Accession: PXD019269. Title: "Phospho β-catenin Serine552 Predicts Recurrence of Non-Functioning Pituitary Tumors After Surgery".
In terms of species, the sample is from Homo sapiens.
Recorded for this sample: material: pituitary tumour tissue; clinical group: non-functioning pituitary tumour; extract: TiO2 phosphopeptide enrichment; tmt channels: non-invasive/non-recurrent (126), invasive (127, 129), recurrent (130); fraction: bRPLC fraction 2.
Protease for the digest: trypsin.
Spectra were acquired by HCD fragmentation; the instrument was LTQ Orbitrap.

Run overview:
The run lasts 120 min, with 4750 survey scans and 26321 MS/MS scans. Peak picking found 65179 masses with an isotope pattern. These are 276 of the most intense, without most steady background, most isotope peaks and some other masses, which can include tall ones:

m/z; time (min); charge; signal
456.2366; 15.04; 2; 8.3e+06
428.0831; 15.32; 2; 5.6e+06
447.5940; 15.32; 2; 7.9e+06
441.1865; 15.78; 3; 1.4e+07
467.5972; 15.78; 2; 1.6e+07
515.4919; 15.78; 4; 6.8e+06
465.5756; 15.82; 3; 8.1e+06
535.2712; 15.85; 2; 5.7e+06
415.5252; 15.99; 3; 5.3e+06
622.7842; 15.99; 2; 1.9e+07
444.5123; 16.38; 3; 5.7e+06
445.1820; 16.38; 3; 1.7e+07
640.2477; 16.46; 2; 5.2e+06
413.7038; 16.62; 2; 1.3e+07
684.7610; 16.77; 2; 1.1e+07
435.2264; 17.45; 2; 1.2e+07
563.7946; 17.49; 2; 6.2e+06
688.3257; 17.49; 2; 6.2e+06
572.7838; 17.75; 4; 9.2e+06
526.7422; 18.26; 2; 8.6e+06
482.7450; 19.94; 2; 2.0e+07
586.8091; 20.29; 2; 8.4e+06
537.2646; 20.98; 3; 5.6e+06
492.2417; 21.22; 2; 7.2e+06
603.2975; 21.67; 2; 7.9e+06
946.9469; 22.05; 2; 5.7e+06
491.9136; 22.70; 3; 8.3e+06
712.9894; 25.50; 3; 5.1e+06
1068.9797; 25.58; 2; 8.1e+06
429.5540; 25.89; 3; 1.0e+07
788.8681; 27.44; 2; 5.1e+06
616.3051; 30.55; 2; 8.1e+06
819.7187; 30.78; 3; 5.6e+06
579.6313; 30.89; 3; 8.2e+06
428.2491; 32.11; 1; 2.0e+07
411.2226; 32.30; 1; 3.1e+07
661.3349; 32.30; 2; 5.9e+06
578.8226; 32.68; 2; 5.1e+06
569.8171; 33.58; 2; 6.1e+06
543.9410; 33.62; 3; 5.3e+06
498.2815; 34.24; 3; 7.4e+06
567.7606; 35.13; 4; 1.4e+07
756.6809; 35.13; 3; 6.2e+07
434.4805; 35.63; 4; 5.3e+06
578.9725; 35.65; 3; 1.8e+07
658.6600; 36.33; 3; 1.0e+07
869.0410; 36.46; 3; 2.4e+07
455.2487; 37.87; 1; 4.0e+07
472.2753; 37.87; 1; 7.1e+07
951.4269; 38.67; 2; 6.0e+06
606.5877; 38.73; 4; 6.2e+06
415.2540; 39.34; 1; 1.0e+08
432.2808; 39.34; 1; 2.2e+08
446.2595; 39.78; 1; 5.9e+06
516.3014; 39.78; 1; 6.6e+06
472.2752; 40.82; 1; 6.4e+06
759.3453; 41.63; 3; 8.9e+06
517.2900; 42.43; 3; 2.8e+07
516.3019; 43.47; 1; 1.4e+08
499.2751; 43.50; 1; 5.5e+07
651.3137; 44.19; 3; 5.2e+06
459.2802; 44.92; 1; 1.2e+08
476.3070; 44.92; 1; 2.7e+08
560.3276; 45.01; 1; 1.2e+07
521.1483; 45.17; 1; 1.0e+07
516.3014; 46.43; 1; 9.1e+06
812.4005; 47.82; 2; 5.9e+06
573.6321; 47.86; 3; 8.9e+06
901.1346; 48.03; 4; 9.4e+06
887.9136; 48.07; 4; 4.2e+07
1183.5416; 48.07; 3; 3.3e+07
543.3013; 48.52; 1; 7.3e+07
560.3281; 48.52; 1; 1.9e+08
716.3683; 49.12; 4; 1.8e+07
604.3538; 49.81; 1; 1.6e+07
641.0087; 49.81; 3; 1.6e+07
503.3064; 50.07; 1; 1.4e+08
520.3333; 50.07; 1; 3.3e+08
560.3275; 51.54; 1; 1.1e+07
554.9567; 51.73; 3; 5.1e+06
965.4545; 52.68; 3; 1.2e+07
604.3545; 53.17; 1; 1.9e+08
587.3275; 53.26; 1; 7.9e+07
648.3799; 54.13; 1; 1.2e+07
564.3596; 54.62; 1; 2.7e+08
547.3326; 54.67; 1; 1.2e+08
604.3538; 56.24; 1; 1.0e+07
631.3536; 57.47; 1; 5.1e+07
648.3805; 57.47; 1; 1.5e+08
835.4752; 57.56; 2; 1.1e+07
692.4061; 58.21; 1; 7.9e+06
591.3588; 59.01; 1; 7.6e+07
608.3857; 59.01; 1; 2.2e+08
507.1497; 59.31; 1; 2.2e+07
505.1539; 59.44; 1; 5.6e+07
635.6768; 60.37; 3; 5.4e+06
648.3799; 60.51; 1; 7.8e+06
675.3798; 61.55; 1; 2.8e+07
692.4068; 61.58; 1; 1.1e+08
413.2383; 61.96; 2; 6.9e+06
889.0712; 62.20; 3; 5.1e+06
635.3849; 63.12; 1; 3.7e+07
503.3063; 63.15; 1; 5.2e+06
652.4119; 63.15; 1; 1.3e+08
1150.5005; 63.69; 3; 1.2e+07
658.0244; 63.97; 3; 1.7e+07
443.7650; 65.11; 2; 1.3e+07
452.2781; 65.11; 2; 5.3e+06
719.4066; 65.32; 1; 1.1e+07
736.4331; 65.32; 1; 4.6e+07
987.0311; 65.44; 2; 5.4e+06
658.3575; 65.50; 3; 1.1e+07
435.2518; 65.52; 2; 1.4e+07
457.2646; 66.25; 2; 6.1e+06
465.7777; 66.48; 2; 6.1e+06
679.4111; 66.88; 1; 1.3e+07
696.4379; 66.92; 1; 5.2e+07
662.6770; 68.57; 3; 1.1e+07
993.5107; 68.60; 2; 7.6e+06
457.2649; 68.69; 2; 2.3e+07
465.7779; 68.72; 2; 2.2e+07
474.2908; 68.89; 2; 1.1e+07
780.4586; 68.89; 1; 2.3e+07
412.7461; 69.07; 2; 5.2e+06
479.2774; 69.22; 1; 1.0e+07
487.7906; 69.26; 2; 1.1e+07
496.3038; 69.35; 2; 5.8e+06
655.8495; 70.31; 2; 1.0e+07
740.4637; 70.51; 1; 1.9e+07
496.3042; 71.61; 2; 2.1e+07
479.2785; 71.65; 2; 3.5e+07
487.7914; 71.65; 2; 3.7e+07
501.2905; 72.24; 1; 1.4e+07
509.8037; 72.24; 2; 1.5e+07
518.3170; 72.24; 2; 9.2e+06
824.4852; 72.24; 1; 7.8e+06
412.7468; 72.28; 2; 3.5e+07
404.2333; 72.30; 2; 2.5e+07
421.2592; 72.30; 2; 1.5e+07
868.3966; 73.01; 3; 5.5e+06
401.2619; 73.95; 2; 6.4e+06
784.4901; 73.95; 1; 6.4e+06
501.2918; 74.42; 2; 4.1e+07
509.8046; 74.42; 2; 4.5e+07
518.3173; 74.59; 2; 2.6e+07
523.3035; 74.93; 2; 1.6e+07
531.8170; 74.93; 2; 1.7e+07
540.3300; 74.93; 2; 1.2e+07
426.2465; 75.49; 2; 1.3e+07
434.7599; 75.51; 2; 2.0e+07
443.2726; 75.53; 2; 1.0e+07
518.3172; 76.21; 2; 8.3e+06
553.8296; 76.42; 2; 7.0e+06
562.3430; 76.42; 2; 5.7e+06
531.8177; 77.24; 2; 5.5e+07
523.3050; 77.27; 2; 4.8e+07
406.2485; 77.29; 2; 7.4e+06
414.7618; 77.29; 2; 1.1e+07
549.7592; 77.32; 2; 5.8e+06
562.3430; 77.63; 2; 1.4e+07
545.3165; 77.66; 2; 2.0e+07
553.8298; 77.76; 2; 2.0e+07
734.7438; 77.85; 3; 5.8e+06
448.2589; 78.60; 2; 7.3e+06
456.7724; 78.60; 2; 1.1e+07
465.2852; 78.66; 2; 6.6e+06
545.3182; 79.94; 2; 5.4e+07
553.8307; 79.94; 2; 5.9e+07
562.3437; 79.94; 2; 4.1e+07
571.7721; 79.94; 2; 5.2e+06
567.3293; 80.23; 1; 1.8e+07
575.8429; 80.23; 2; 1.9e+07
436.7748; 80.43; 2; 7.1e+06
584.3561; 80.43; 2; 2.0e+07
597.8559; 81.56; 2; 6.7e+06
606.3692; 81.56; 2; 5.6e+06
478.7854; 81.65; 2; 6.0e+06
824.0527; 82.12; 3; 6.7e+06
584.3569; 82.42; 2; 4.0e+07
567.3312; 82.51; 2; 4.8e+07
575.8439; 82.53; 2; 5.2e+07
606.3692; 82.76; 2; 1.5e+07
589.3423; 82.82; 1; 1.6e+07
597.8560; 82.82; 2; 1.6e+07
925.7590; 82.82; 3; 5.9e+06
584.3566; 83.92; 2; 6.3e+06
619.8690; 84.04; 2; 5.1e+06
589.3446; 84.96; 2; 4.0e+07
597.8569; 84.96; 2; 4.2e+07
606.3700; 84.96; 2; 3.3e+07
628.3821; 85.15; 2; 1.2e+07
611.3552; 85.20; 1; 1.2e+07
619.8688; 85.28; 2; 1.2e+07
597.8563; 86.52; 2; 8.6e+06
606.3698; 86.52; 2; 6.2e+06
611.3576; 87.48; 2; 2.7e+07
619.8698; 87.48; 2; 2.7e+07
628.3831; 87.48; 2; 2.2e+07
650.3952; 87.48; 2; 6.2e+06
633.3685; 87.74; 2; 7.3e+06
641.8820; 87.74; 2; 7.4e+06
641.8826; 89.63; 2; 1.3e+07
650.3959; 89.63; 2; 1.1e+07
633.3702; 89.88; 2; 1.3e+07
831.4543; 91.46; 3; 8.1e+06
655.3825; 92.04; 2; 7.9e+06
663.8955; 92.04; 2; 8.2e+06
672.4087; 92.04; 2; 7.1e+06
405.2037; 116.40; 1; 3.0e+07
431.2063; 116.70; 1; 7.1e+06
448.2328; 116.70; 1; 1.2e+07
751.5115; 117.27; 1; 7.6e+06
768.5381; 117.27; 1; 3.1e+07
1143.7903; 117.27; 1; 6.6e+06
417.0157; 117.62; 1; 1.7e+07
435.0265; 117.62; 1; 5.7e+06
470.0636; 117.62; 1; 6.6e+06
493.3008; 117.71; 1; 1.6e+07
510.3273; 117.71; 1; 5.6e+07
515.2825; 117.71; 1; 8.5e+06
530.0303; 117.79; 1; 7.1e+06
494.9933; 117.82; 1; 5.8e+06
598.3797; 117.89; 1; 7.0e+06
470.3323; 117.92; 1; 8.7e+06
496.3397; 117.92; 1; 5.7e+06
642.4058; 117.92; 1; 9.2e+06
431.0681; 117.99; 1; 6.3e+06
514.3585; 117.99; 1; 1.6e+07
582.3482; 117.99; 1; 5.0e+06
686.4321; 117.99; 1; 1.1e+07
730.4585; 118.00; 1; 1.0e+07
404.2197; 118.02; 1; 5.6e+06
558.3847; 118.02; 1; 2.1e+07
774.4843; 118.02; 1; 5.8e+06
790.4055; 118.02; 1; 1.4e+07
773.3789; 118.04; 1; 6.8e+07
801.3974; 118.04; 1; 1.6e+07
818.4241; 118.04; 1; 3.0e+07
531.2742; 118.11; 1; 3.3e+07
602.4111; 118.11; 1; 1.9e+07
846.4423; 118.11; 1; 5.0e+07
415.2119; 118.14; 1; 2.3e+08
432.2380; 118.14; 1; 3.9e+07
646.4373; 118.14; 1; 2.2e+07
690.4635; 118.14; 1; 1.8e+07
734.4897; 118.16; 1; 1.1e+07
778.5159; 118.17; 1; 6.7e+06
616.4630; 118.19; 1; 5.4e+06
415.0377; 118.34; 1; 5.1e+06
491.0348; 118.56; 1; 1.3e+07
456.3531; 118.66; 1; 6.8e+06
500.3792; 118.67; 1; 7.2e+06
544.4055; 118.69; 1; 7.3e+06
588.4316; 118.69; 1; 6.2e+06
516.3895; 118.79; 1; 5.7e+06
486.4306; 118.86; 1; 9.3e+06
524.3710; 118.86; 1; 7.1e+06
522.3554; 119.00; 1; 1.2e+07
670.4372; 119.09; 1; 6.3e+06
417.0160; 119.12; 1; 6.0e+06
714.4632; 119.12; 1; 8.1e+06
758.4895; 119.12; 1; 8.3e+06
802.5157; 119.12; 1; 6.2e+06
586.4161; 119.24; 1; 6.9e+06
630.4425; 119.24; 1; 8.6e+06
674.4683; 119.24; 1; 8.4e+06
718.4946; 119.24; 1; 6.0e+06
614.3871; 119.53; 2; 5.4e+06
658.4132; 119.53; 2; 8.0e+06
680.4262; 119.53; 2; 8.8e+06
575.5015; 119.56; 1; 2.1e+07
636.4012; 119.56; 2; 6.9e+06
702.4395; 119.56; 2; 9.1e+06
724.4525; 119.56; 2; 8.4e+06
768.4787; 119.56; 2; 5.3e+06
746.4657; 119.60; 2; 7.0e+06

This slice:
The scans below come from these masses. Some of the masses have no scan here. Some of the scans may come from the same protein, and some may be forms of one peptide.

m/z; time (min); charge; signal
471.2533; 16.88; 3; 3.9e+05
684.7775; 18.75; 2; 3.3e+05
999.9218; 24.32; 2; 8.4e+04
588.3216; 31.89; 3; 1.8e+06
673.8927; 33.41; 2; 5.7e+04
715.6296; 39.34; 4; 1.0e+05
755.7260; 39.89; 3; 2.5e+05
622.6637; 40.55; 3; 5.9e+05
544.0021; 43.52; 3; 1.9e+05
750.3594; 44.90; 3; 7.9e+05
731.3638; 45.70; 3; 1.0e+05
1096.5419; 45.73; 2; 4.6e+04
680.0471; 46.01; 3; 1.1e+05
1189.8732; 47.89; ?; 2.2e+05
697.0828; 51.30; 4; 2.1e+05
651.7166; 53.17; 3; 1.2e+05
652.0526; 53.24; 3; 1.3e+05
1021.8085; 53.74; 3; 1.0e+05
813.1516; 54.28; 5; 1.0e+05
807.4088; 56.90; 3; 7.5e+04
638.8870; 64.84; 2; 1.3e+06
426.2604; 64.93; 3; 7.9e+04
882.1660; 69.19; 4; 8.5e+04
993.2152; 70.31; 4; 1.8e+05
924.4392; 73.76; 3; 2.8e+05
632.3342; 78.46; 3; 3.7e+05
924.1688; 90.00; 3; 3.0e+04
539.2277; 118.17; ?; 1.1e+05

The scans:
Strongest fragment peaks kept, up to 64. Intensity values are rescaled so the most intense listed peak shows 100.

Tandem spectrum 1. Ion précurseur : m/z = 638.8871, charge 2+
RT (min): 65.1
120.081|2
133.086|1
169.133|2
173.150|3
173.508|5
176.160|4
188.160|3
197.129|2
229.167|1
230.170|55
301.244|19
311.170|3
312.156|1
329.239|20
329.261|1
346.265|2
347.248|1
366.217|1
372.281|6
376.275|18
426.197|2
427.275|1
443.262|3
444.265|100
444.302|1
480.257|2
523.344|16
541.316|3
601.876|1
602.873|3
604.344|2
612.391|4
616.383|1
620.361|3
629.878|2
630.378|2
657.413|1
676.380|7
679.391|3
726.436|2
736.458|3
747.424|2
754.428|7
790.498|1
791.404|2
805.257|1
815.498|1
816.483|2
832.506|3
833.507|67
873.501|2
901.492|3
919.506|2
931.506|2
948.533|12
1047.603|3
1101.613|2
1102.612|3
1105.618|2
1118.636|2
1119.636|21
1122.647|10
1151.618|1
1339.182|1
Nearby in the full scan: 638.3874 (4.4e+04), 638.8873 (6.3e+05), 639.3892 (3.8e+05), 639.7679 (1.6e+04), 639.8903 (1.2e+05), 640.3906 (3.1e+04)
Likeliest peptide: [TMT6plex]-VDPVNFK[TMT6plex]
Estimated confidence: probable
Fragment ions: 444.265 [b2], 833.507 [y5], 230.170 [whole tag], 329.239 [b1], 301.244 [a1], 376.275 [y1], 523.344 [y2], 948.533 [y6], 754.428 [b5], 736.458 [y4], 311.170 [int(PVN)], 541.316 [b3], 901.492 [b6], 620.361 [y3-17], 630.378 [precursor-17^2], 726.436 [a5], 873.501 [a6], 816.483 [y5-17], 120.081 [F immonium], 629.878 [precursor-18^2], 931.506 [y6-17], 426.197 [int(DPVN)], 169.133 [int(PV-28)], 197.129 [int(PV)], 312.156 [int(DPV)]

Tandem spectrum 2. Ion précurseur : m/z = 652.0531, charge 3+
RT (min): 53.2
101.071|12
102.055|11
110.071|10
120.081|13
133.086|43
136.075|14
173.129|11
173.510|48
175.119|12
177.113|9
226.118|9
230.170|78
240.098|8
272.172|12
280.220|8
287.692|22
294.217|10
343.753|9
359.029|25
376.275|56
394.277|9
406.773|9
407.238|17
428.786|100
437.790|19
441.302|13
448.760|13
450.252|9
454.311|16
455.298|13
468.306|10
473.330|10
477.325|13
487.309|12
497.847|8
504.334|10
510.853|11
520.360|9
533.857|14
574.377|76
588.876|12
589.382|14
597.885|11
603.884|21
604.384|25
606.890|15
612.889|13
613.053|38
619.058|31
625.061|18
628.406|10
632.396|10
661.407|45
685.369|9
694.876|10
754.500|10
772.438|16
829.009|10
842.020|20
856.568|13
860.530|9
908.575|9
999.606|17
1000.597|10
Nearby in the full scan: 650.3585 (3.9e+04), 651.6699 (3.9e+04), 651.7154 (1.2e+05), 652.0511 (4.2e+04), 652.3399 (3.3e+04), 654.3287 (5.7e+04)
Likeliest peptide: [TMT6plex]-K[TMT6plex]VTS[Phospho]PLQSPTK[TMT6plex] as its M+1 isotope
Estimated confidence: secure
Fragment ions: 428.786 [b4-98^2], 230.170 [whole tag], 574.377 [y3], 376.275 [y1], 661.407 [y4], 619.058 [precursor-98^3], 287.692 [y3^2], 999.606 [y7], 772.438 [y5-17], 533.857 [b6-98^2], 856.568 [b4-98], 477.325 [y2], 101.071 [Q immonium], 597.885 [b7-98^2], 294.217 [b1^2], 343.753 [b2^2], 394.277 [b3^2]

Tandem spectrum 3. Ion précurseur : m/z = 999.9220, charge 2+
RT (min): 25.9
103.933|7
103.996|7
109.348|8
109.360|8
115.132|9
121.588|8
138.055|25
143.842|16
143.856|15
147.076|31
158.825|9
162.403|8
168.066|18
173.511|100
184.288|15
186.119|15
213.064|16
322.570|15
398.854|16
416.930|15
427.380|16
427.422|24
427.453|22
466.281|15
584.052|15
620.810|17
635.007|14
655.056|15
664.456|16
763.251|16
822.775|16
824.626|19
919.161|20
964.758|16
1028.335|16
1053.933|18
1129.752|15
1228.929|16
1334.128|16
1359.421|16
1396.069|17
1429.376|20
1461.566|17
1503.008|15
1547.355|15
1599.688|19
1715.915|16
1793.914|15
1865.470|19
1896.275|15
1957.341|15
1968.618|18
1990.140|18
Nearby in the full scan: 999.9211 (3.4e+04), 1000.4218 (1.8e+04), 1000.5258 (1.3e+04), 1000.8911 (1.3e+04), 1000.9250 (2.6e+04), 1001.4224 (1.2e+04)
Likeliest peptide: unidentified

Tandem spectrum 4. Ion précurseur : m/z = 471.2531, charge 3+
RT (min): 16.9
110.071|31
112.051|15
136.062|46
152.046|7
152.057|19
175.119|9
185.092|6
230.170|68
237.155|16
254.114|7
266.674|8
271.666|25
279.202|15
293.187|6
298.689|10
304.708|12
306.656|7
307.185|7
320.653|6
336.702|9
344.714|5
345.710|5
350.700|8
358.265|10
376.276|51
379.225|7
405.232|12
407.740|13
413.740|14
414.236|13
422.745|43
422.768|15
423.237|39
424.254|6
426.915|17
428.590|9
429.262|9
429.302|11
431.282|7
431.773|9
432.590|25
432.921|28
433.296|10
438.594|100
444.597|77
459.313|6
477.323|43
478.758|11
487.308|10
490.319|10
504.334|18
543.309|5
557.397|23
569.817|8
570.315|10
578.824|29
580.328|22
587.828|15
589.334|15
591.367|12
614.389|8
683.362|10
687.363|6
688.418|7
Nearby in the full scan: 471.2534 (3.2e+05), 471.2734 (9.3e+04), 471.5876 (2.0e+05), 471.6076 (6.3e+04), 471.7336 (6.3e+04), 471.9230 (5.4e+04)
Likeliest peptide: [TMT6plex]-SRS[Phospho]ASHTK[TMT6plex]
Estimated confidence: probable
Could also be: [TMT6plex]-S[Phospho]RSASHTK[TMT6plex], outside chance
Fragment ions (top candidate): 438.594 [precursor-98^3], 230.170 [whole tag], 376.276 [y1], 477.323 [y2], 110.071 [H immonium], 271.666 [b3-98^2], 237.155 [b2^2], 358.265 [y1-18], 298.689 [y3-18^2], 350.700 [b5-98^2], 307.185 [b4-98^2], 320.653 [b3^2], 459.313 [y2-18]

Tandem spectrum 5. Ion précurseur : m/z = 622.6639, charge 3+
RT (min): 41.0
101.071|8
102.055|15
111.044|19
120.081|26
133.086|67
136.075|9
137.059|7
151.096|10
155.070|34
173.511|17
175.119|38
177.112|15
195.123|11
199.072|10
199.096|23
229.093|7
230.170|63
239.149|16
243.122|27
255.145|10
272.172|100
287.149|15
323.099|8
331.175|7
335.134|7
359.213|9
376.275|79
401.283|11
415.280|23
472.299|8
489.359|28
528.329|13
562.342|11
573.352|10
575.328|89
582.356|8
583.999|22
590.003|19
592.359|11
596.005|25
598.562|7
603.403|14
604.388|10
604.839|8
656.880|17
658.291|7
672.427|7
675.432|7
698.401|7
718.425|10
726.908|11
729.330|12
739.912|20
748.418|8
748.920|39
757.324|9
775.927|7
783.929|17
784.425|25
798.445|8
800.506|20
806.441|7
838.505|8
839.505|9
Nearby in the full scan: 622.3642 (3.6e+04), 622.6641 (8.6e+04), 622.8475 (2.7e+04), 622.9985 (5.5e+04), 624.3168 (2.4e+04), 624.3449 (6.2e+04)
Likeliest peptide: [TMT6plex]-ELK[TMT6plex]PEQETT[Phospho]PR
Estimated confidence: favoured
Could also be: [TMT6plex]-ELK[TMT6plex]PEQET[Phospho]TPR, outside chance
Fragment ions (top candidate): 272.172 [y2], 230.170 [whole tag], 748.920 [b9-98^2], 175.119 [y1], 415.280 [b3^2], 590.003 [precursor-98^3], 656.880 [b7^2], 102.055 [E immonium], 528.329 [b5^2], 592.359 [b6^2], 255.145 [y2-17], 359.213 [b1], 101.071 [Q immonium], 472.299 [b2], 698.401 [b8-18^2]

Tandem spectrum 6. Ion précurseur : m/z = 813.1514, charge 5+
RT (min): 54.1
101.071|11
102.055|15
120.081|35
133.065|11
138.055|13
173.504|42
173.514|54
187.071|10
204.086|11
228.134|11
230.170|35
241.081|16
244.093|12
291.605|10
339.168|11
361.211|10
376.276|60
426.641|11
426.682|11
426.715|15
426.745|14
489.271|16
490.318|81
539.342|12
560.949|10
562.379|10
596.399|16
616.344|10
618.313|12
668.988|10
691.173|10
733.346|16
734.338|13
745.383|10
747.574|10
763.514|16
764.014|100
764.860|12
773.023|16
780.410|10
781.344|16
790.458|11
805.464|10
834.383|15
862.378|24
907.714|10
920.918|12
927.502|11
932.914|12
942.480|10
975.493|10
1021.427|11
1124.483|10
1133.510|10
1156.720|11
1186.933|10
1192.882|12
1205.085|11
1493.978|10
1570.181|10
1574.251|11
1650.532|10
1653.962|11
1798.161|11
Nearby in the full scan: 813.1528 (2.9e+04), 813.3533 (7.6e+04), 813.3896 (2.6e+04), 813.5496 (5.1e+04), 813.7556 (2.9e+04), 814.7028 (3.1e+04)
Likeliest peptide: [TMT6plex]-MQEDEFDQGNQEQEDNSNAEMEEENASNVNK[TMT6plex] as its M+1 isotope
Estimated confidence: favoured
Fragment ions: 490.318 [y2], 376.276 [y1], 230.170 [whole tag], 120.081 [F immonium], 862.378 [b5], 489.271 [b2], 733.346 [b4], 102.055 [E immonium], 834.383 [a5], 618.313 [b3], 790.458 [y5], 101.071 [Q immonium], 1124.483 [b7], 361.211 [b1]

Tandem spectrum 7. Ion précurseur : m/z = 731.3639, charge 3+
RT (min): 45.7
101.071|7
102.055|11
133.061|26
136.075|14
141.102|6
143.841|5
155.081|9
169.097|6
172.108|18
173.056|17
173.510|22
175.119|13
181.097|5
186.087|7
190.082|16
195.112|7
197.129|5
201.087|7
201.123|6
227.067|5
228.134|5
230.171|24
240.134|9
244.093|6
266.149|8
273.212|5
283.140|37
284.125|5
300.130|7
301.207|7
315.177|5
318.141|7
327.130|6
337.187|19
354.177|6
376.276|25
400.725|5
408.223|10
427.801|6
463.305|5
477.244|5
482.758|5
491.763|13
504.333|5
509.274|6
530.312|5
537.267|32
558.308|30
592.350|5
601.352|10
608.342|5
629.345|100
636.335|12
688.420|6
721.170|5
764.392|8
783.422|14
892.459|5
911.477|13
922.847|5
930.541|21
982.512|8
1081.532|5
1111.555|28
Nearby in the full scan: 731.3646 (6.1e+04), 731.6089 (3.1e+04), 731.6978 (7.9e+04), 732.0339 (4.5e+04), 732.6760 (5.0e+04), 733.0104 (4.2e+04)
Likeliest peptide: [TMT6plex]-AQEAPGQAEPPAAAEVQGAGN
Estimated confidence: secure
Fragment ions: 629.345 [b4], 283.140 [int(PGQ)], 537.267 [int(PPAAAE)], 558.308 [b3], 1111.555 [b9], 133.061 [y1], 230.171 [whole tag], 337.187 [int(PPAA)], 173.056 [y2-17], 190.082 [y2], 783.422 [b6], 911.477 [b7], 102.055 [E immonium], 601.352 [a4], 408.223 [int(PPAAA)], 240.134 [int(PAA)], 982.512 [b8], 266.149 [int(PPA)], 101.071 [Q immonium], 186.087 [int(GAG)], 300.130 [y4-18], 318.141 [y4], 301.207 [b1], 354.177 [int(APGQ)], 244.093 [y3-17], 1081.532 [y12], 530.312 [a3], 273.212 [a1]

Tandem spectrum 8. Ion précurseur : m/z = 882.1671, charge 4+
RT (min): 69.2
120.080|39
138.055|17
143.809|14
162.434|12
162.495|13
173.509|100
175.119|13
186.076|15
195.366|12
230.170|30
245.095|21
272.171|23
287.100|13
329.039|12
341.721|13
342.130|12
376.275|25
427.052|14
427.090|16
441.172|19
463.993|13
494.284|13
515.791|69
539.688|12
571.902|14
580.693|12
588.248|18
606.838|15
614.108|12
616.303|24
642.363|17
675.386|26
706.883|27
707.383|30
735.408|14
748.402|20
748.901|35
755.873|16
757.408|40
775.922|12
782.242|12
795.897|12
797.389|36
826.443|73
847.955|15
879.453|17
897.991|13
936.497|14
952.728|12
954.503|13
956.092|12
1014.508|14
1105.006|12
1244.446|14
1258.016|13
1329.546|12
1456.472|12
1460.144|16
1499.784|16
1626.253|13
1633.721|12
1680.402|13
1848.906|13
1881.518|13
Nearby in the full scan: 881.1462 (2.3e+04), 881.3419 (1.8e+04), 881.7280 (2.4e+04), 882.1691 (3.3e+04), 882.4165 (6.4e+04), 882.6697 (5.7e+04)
Likeliest peptide: [TMT6plex]-AC[Carbamidomethyl]K[TMT6plex]PDLS[Phospho]AETPM[Oxidation]FPGNGDEQPLTENPR
Estimated confidence: probable
Fragment ions: 826.443 [y7], 515.791 [b5^2], 757.408 [b10-98^2], 120.080 [F immonium], 797.389 [b10-18^2], 707.383 [b9-98^2 iso1], 230.170 [whole tag], 706.883 [b9-98^2], 616.303 [y5], 272.171 [y2], 441.172 [int(PGNGD)], 879.453 [b12-98^2], 642.363 [b8-98^2], 755.873 [b9^2], 606.838 [b7-98^2], 936.497 [y8-18], 954.503 [y8], 175.119 [y1], 287.100 [int(NGD)]

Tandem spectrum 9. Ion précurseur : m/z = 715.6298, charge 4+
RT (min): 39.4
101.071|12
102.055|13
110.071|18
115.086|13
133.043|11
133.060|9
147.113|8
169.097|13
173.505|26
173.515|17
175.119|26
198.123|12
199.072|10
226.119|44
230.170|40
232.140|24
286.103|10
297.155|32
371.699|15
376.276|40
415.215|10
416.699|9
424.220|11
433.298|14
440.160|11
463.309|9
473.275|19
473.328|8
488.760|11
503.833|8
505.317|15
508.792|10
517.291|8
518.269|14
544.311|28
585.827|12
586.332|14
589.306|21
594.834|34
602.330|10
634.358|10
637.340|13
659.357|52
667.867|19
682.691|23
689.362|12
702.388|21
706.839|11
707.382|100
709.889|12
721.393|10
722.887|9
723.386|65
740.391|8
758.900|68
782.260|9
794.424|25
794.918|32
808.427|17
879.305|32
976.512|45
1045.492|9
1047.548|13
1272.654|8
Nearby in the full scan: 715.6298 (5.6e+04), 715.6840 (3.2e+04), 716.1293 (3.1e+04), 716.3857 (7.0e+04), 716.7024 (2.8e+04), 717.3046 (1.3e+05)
Likeliest peptide: [TMT6plex]-K[TMT6plex]GEGDAATEQAAPQAPASSEEK[TMT6plex]
Estimated confidence: secure
Fragment ions: 758.900 [b11^2], 723.386 [b10^2], 659.357 [b9^2], 976.512 [y7], 376.276 [y1], 230.170 [whole tag], 594.834 [b8^2], 297.155 [int(APQ)], 544.311 [b7^2], 794.424 [b12^2], 473.275 [b5^2], 808.427 [y5], 505.317 [y2], 586.332 [b8-18^2 iso1], 102.055 [E immonium], 1047.548 [y8], 101.071 [Q immonium], 585.827 [b8-18^2], 488.760 [y7^2], 721.393 [y4], 634.358 [y3], 508.792 [b6^2], 1272.654 [y10]

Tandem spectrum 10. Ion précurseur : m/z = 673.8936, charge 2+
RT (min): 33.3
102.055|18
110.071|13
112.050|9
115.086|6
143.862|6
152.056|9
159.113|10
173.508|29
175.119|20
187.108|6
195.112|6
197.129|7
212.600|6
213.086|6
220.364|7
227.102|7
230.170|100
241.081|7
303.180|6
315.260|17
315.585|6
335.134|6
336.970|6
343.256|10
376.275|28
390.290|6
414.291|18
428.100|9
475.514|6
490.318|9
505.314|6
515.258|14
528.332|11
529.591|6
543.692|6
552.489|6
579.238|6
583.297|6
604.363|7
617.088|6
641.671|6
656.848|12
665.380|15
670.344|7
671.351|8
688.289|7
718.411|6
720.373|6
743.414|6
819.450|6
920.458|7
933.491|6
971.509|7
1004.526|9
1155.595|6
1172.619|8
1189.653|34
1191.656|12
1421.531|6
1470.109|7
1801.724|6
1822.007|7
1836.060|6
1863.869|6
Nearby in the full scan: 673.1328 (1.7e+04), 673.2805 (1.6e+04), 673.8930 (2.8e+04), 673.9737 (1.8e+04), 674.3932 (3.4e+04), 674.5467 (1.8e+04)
Likeliest peptide: [TMT6plex]-LANTNNNK[TMT6plex]
Estimated confidence: secure
Fragment ions: 230.170 [whole tag], 376.275 [y1], 414.291 [b2], 315.260 [a1], 665.380 [precursor-17^2], 528.332 [b3], 343.256 [b1], 1004.526 [y7], 490.318 [y2], 604.363 [y3], 971.509 [b7], 718.411 [y4], 933.491 [y6], 819.450 [y5], 743.414 [b5]

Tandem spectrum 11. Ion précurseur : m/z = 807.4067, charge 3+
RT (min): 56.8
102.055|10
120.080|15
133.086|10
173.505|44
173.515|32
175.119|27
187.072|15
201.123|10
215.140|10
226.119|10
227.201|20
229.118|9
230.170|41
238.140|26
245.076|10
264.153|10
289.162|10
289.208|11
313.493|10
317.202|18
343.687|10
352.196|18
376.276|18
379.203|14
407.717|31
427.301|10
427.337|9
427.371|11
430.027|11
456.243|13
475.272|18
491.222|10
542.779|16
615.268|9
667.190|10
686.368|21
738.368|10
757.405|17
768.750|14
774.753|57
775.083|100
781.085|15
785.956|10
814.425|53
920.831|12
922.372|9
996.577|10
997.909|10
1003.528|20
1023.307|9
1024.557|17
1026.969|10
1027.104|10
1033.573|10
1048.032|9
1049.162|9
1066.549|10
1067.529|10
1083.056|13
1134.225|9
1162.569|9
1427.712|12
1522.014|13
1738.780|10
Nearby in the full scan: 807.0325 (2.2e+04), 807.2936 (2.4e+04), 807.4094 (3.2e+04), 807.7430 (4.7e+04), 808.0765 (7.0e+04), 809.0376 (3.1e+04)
Likeliest peptide: [TMT6plex]-SPSGGAAGPLLTPSQS[Phospho]LDGSRR
Estimated confidence: uncertain
Could also be: [TMT6plex]-SPSGGAAGPLLTPS[Phospho]QSLDGSRR, outside chance
Fragment ions (top candidate): 775.083 [precursor-98^3 iso1], 774.753 [precursor-98^3], 814.425 [b8], 230.170 [whole tag], 175.119 [y1], 238.140 [y4^2], 686.368 [b6], 1003.528 [y21-98^2], 475.272 [y4], 352.196 [y6^2], 317.202 [b1], 1024.557 [b10], 757.405 [b7], 542.779 [y10-98^2], 289.208 [a1], 226.119 [int(AGP)]

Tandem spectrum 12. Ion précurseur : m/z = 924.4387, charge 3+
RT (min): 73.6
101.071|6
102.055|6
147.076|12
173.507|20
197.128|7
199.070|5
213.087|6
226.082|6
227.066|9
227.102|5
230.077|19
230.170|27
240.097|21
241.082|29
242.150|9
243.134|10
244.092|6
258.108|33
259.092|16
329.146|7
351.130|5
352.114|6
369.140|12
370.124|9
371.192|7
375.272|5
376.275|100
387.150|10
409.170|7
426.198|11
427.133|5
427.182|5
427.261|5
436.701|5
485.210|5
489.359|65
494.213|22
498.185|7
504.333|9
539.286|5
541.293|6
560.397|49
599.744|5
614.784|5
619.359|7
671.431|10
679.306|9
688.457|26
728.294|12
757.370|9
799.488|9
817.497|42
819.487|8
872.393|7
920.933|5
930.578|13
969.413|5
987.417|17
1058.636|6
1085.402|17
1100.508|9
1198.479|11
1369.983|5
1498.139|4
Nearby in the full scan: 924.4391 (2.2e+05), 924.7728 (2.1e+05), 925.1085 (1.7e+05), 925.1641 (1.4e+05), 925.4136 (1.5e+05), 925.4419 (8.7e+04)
Likeliest peptide: [TMT6plex]-GQGS[Phospho]SEDDLQEEEQIEQAIK[TMT6plex]
Estimated confidence: favoured
Could also be: [TMT6plex]-GQGSS[Phospho]EDDLQEEEQIEQAIK[TMT6plex], outside chance
Fragment ions (top candidate): 376.275 [y1], 489.359 [y2], 560.397 [y3], 817.497 [y5], 258.108 [int(QE)], 241.082 [int(EE-18)], 230.170 [whole tag], 688.457 [y4], 240.097 [int(QE-18)], 987.417 [b8-98], 1085.402 [b8], 259.092 [int(EE)], 930.578 [y6], 369.140 [int(QEE-18)], 1198.479 [b9], 387.150 [int(QEE)], 671.431 [y4-17], 243.134 [int(IE)], 757.370 [b6-98], 799.488 [y5-18], 1100.508 [b9-98], 242.150 [int(LQ)], 872.393 [b7-98], 371.192 [int(LQE)], 329.146 [int(EQA)], 101.071 [Q immonium], 541.293 [b4-98], 1058.636 [y7], 102.055 [E immonium]

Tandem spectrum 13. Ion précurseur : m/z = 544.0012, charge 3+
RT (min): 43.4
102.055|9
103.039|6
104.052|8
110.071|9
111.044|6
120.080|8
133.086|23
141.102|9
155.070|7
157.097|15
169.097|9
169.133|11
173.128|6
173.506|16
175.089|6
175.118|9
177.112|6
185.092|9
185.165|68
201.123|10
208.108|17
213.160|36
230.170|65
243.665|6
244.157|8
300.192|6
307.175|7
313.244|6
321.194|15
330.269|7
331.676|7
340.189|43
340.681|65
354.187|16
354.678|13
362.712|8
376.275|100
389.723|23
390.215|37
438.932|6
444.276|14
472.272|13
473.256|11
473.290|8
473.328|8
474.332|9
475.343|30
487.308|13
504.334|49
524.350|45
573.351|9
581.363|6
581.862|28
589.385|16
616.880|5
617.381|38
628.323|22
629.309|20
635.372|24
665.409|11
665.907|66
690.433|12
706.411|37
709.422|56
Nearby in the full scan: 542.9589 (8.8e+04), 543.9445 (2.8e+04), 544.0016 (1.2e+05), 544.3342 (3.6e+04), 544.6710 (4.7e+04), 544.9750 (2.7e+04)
Likeliest peptide: VLSPADK[TMT6plex]TNVK[TMT6plex]
Estimated confidence: secure
Fragment ions: 376.275 [y1], 185.165 [a2], 665.907 [y8^2], 230.170 [whole tag], 709.422 [y9^2], 524.350 [y5^2], 617.381 [y7^2], 213.160 [b2], 475.343 [y2], 581.862 [y6^2], 589.385 [y3], 444.276 [y8^3], 690.433 [y4], 573.351 [y6-17^2], 300.192 [b3]

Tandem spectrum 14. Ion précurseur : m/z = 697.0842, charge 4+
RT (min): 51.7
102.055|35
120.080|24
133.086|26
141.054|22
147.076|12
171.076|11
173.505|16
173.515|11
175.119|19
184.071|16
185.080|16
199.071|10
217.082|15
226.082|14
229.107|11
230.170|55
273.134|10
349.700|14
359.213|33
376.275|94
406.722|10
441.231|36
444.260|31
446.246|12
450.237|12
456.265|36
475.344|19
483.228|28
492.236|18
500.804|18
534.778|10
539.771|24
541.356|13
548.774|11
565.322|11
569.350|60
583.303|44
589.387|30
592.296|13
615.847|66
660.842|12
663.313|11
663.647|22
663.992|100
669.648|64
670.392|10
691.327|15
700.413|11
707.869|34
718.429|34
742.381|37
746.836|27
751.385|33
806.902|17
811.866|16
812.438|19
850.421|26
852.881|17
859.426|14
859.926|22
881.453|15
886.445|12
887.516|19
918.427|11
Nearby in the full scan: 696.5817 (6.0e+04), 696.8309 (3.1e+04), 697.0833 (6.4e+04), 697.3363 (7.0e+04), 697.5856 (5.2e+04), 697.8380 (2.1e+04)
Likeliest peptide: [TMT6plex]-EPLENSASESS[Phospho]DTELPEK[TMT6plex]ER
Estimated confidence: favoured
Could also be: [TMT6plex]-EPLENSASES[Phospho]SDTELPEK[TMT6plex]ER, outside chance
Fragment ions (top candidate): 615.847 [y8^2], 569.350 [b3], 230.170 [whole tag], 441.231 [int(TELP)], 456.265 [b2], 102.055 [E immonium], 707.869 [y10-98^2], 359.213 [b1], 751.385 [y11-98^2], 444.260 [y5^2], 859.926 [y13-98^2 iso1], 175.119 [y1], 812.438 [b5], 887.516 [y5], 500.804 [y6^2], 881.453 [b6-18], 859.426 [y13-98^2], 541.356 [a3], 565.322 [y7^2]

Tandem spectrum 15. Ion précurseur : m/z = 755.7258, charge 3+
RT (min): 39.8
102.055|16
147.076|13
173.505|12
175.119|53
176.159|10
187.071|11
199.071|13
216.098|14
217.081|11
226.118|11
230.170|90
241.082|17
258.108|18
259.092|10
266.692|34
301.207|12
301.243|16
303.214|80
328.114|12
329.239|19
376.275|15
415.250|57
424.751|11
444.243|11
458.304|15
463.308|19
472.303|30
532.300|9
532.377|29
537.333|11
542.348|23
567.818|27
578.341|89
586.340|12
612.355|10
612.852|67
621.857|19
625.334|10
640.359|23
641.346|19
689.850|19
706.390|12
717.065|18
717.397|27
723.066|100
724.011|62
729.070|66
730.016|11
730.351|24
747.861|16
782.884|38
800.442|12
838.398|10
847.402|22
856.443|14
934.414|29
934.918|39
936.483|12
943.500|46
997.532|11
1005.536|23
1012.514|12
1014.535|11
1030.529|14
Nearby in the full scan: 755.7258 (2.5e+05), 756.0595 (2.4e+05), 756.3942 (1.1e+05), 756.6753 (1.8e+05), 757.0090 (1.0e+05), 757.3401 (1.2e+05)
Likeliest peptide: [TMT6plex]-VQEK[TMT6plex]PDS[Phospho]PGGSTQIQR
Estimated confidence: probable
Fragment ions: 723.066 [precursor-98^3], 230.170 [whole tag], 578.341 [b6^2], 612.852 [b7-98^2], 175.119 [y1], 943.500 [y9], 472.303 [b4^2], 329.239 [b1], 301.243 [a1], 102.055 [E immonium], 586.340 [b3], 1012.514 [y10-98]

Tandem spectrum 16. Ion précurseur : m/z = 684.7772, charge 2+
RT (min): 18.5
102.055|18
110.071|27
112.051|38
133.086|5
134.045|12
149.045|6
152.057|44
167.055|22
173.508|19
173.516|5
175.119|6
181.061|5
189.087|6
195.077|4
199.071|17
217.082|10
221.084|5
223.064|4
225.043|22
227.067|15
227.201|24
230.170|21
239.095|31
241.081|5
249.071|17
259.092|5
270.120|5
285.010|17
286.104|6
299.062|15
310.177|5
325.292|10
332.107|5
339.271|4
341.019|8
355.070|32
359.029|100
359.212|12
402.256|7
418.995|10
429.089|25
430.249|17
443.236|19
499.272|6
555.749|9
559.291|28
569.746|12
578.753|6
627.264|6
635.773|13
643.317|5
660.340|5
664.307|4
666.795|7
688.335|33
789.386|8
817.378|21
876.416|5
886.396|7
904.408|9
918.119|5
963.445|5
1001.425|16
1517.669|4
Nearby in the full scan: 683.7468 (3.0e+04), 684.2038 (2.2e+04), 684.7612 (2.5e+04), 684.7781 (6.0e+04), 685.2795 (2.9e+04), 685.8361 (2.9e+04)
Likeliest peptide: [TMT6plex]-EAEEESSEDD
Estimated confidence: secure
Fragment ions: 688.335 [b4], 559.291 [b3], 230.170 [whole tag], 817.378 [b5], 102.055 [E immonium], 430.249 [b2], 249.071 [y2], 134.045 [y1], 359.212 [b1], 904.408 [b6], 789.386 [a5], 886.396 [b6-18], 402.256 [a2], 660.340 [a4], 876.416 [a6]

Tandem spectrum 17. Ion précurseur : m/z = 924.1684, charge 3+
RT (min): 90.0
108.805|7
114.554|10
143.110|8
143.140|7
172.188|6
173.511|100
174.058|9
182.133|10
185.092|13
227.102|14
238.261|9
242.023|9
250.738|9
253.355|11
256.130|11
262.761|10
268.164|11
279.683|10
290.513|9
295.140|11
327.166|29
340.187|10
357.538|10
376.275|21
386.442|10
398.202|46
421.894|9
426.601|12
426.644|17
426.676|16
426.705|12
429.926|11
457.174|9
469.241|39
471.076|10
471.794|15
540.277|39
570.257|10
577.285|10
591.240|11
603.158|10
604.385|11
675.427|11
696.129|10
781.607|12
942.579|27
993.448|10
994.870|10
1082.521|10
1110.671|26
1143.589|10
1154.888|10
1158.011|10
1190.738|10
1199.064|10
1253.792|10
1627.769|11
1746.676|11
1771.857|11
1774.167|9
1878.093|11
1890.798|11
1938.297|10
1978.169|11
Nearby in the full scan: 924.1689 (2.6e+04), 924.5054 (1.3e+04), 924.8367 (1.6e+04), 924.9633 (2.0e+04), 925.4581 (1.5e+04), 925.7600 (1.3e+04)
Likeliest peptide: [Acetyl]-AAAAAAAVGGQQPSQPELPAPGLALDK[TMT6plex]
Estimated confidence: probable
Fragment ions: 398.202 [b5], 540.277 [b7], 469.241 [b6], 327.166 [b4], 942.579 [y7], 1110.671 [y9], 376.275 [y1], 471.794 [y7^2], 185.092 [b2], 675.427 [y4], 256.130 [b3], 268.164 [int(PGL)], 604.385 [y3], 340.187 [int(PEL)]

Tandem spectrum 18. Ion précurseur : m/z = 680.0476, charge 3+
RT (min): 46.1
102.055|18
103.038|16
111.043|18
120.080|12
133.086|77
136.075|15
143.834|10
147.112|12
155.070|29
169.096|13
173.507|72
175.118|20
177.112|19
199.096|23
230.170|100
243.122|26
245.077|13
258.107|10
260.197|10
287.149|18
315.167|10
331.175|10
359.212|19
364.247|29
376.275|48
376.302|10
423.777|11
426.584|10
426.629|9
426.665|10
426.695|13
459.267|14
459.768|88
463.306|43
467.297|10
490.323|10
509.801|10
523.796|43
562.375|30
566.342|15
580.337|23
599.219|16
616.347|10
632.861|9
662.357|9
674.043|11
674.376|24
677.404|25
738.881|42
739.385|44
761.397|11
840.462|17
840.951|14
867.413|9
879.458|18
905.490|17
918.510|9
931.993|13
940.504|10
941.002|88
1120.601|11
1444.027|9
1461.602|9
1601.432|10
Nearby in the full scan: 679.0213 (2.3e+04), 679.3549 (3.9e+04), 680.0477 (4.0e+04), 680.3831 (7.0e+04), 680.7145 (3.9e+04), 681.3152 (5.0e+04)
Likeliest peptide: [TMT6plex]-ESK[TMT6plex]DQLSDDVSK[TMT6plex]
Estimated confidence: secure
Fragment ions: 230.170 [whole tag], 459.768 [b4^2], 376.275 [y1], 739.385 [b9^2 iso1], 523.796 [b5^2], 463.306 [y2], 738.881 [b9^2], 562.375 [y3], 677.404 [y4], 674.376 [precursor-17^3], 580.337 [b6^2], 359.212 [b1], 879.458 [y6], 102.055 [E immonium], 840.462 [y11^2], 1120.601 [y8], 674.043 [precursor-18^3]

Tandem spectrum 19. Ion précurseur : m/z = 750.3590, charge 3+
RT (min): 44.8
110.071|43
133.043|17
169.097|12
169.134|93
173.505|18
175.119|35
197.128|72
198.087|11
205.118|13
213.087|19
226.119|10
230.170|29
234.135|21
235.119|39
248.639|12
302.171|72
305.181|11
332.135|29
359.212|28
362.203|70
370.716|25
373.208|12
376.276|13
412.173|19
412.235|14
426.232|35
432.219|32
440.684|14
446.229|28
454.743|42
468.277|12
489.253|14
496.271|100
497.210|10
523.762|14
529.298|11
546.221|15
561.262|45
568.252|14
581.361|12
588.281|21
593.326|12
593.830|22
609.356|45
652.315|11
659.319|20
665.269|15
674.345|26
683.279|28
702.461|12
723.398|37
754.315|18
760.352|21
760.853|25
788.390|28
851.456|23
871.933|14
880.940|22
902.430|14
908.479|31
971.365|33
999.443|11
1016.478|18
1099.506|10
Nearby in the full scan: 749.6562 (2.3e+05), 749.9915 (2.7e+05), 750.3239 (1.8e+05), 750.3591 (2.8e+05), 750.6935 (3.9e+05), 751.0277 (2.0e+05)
Likeliest peptide: no peptide assigned

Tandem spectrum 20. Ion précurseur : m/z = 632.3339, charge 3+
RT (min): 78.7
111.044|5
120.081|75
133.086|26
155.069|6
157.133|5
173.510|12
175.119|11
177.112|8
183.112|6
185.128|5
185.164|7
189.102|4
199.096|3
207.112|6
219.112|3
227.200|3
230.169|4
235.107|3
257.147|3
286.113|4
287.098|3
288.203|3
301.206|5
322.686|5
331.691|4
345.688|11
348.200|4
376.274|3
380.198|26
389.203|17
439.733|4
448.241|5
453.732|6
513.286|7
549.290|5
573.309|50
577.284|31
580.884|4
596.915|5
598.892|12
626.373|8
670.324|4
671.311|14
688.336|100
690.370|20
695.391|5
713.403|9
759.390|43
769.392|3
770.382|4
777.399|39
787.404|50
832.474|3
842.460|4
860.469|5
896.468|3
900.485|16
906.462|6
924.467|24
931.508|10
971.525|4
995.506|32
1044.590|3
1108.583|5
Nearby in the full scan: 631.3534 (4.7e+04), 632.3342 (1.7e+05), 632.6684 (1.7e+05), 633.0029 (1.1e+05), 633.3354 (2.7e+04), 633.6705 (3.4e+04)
Likeliest peptide: [TMT6plex]-TLDNNLATEAYERR
Estimated confidence: favoured
Fragment ions: 787.404 [b5], 995.506 [y8], 924.467 [y7], 900.485 [b6], 175.119 [y1], 453.732 [y7-18^2], 1108.583 [y9], 230.169 [whole tag], 971.525 [b7], 770.382 [b5-17], 769.392 [b5-18]

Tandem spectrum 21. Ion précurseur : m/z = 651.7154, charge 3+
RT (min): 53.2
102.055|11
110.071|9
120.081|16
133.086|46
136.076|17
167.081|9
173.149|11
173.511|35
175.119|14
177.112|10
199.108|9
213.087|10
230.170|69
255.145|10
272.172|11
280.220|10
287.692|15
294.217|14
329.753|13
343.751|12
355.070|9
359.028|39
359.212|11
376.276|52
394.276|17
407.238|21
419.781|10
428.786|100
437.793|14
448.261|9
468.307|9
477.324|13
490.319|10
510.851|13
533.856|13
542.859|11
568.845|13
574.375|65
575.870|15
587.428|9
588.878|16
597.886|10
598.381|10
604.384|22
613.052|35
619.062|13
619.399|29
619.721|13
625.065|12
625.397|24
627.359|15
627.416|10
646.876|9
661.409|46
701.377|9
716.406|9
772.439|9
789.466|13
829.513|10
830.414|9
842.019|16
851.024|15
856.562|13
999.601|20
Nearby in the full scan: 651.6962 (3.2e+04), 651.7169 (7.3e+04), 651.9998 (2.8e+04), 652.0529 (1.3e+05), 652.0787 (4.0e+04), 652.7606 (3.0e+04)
Likeliest peptide: [TMT6plex]-K[TMT6plex]VTS[Phospho]PLQSPTK[TMT6plex]
Estimated confidence: secure
Fragment ions: 428.786 [b4-98^2], 230.170 [whole tag], 574.375 [y3], 376.276 [y1], 661.409 [y4], 619.399 [precursor-98^3 iso1], 999.601 [y7], 394.276 [b3^2], 287.692 [y3^2], 294.217 [b1^2], 533.856 [b6-98^2], 789.466 [y5], 619.062 [precursor-98^3], 477.324 [y2], 856.562 [b4-98], 343.751 [b2^2], 597.886 [b7-98^2], 587.428 [b1], 646.876 [b7^2], 772.439 [y5-17]

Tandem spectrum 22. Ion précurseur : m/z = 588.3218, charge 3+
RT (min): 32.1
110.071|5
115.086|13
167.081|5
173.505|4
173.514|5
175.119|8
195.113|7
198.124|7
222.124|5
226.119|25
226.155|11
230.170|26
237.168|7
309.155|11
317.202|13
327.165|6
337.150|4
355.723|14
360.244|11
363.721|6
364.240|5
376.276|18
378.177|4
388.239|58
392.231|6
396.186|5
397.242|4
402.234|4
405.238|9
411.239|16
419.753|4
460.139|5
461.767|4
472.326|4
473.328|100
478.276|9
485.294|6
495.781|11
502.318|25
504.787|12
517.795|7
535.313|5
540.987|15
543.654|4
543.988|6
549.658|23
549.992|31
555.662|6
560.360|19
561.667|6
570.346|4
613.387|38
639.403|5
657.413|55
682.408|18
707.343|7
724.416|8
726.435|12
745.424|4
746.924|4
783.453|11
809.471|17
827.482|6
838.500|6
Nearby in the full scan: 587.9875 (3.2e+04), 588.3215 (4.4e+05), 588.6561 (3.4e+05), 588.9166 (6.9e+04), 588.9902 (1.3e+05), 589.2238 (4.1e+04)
Likeliest peptide: none found

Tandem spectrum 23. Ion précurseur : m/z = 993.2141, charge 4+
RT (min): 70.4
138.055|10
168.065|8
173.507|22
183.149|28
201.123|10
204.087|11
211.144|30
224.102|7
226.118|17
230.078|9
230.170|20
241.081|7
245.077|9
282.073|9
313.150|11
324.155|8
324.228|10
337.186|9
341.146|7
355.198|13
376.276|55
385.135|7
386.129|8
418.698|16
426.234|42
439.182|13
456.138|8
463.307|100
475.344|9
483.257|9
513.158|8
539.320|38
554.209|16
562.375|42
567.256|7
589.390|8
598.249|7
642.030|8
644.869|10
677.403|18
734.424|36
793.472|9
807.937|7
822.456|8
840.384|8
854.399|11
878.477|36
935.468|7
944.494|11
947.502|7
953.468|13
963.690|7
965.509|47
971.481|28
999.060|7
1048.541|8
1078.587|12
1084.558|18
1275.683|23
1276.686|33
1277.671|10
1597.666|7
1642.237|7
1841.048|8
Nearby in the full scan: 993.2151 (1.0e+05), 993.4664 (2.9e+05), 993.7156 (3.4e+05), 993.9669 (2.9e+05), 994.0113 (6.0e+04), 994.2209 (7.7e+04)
Likeliest peptide: LPQSGSQSSVIPSPPEDDEEEDNDEPLLSGSGDVSK[TMT6plex]
Estimated confidence: probable
Fragment ions: 463.307 [y2], 376.276 [y1], 965.509 [y8], 426.234 [b4], 562.375 [y3], 878.477 [y7], 734.424 [y5], 211.144 [b2], 183.149 [a2], 971.481 [b10], 230.170 [whole tag], 677.403 [y4], 1084.558 [b11], 226.118 [int(PQ)], 554.209 [int(PPEDD)], 439.182 [int(PPED)], 953.468 [b10-18], 1078.587 [y9], 854.399 [b9-18], 313.150 [int(PQS)], 644.869 [y11^2], 324.228 [int(PLL)], 201.123 [int(LS)], 483.257 [b5], 245.077 [int(ED)], 230.078 [int(DN)], 324.155 [int(PPE)], 947.502 [y8-18]

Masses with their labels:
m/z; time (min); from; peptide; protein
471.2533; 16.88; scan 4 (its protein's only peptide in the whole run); [TMT6plex]-SRS[Phospho]ASHTK[TMT6plex] (site uncertain); SRSF10 (rests on one peptide)
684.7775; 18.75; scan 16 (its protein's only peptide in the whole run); [TMT6plex]-EAEEESSEDD; EIF2B5 (rests on one peptide)
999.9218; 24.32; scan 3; no label; -
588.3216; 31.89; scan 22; no label; -
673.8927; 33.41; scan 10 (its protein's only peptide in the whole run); [TMT6plex]-LANTNNNK[TMT6plex]; ODAD2 (rests on one peptide)
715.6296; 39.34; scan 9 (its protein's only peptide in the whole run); [TMT6plex]-K[TMT6plex]GEGDAATEQAAPQAPASSEEK[TMT6plex]; GAP43 (rests on one peptide)
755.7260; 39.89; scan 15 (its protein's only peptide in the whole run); [TMT6plex]-VQEK[TMT6plex]PDS[Phospho]PGGSTQIQR; MYO9B (rests on one peptide)
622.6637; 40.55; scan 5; [TMT6plex]-ELK[TMT6plex]PEQETT[Phospho]PR (site uncertain); EPB41L1
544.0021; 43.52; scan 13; VLSPADK[TMT6plex]TNVK[TMT6plex]; HBA1 (or a close relative)
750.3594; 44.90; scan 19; no label; -
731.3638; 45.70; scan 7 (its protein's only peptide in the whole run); [TMT6plex]-AQEAPGQAEPPAAAEVQGAGN; NHERF1 (rests on one peptide)
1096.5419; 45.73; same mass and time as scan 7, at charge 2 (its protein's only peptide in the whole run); [TMT6plex]-AQEAPGQAEPPAAAEVQGAGN; NHERF1 (rests on one peptide)
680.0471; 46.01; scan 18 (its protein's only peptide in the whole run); [TMT6plex]-ESK[TMT6plex]DQLSDDVSK[TMT6plex]; SCG2 (rests on one peptide)
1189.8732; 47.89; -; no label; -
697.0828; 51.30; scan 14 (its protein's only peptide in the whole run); [TMT6plex]-EPLENSASESS[Phospho]DTELPEK[TMT6plex]ER (site uncertain); PITX1 (rests on one peptide)
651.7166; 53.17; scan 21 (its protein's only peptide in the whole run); [TMT6plex]-K[TMT6plex]VTS[Phospho]PLQSPTK[TMT6plex]; PLEKHA7 (rests on one peptide)
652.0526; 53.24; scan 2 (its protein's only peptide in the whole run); [TMT6plex]-K[TMT6plex]VTS[Phospho]PLQSPTK[TMT6plex] as its M+1 isotope; PLEKHA7 (rests on one peptide)
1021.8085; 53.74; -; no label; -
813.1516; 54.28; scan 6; [TMT6plex]-MQEDEFDQGNQEQEDNSNAEMEEENASNVNK[TMT6plex] as its M+1 isotope (uncertain); SPARCL1, if the peptide is right
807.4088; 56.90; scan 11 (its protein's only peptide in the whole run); [TMT6plex]-SPSGGAAGPLLTPSQS[Phospho]LDGSRR (site uncertain); KCTD12 (rests on one peptide)
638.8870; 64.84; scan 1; [TMT6plex]-VDPVNFK[TMT6plex]; HBA1 (or a close relative)
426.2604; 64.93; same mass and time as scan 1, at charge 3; [TMT6plex]-VDPVNFK[TMT6plex]; HBA1 (or a close relative)
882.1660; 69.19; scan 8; [TMT6plex]-AC[Carbamidomethyl]K[TMT6plex]PDLS[Phospho]AETPM[Oxidation]FPGNGDEQPLTENPR; POMC
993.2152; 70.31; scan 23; LPQSGSQSSVIPSPPEDDEEEDNDEPLLSGSGDVSK[TMT6plex]; RABGAP1
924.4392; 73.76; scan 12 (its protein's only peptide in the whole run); [TMT6plex]-GQGS[Phospho]SEDDLQEEEQIEQAIK[TMT6plex] (site uncertain); SCG2 (rests on one peptide)
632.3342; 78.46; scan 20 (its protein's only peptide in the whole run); [TMT6plex]-TLDNNLATEAYERR (uncertain); CDC42BPA, if the peptide is right (rests on one peptide)
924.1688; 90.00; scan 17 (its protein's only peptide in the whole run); [Acetyl]-AAAAAAAVGGQQPSQPELPAPGLALDK[TMT6plex]; UBR3 (rests on one peptide)
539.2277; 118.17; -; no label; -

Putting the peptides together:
- Scans 1 and 13: 2 peptides of Hemoglobin subunit alpha (HBA1, P69905). These scans cover residues 2-12 and 94-100 of its 142 residues. 1 of the peptides could also come from a close relative.
- Scans 12 and 18: 2 peptides of Secretogranin-2 (SCG2, P13521). These scans cover residues 298-309 and 529-548 of its 617 residues.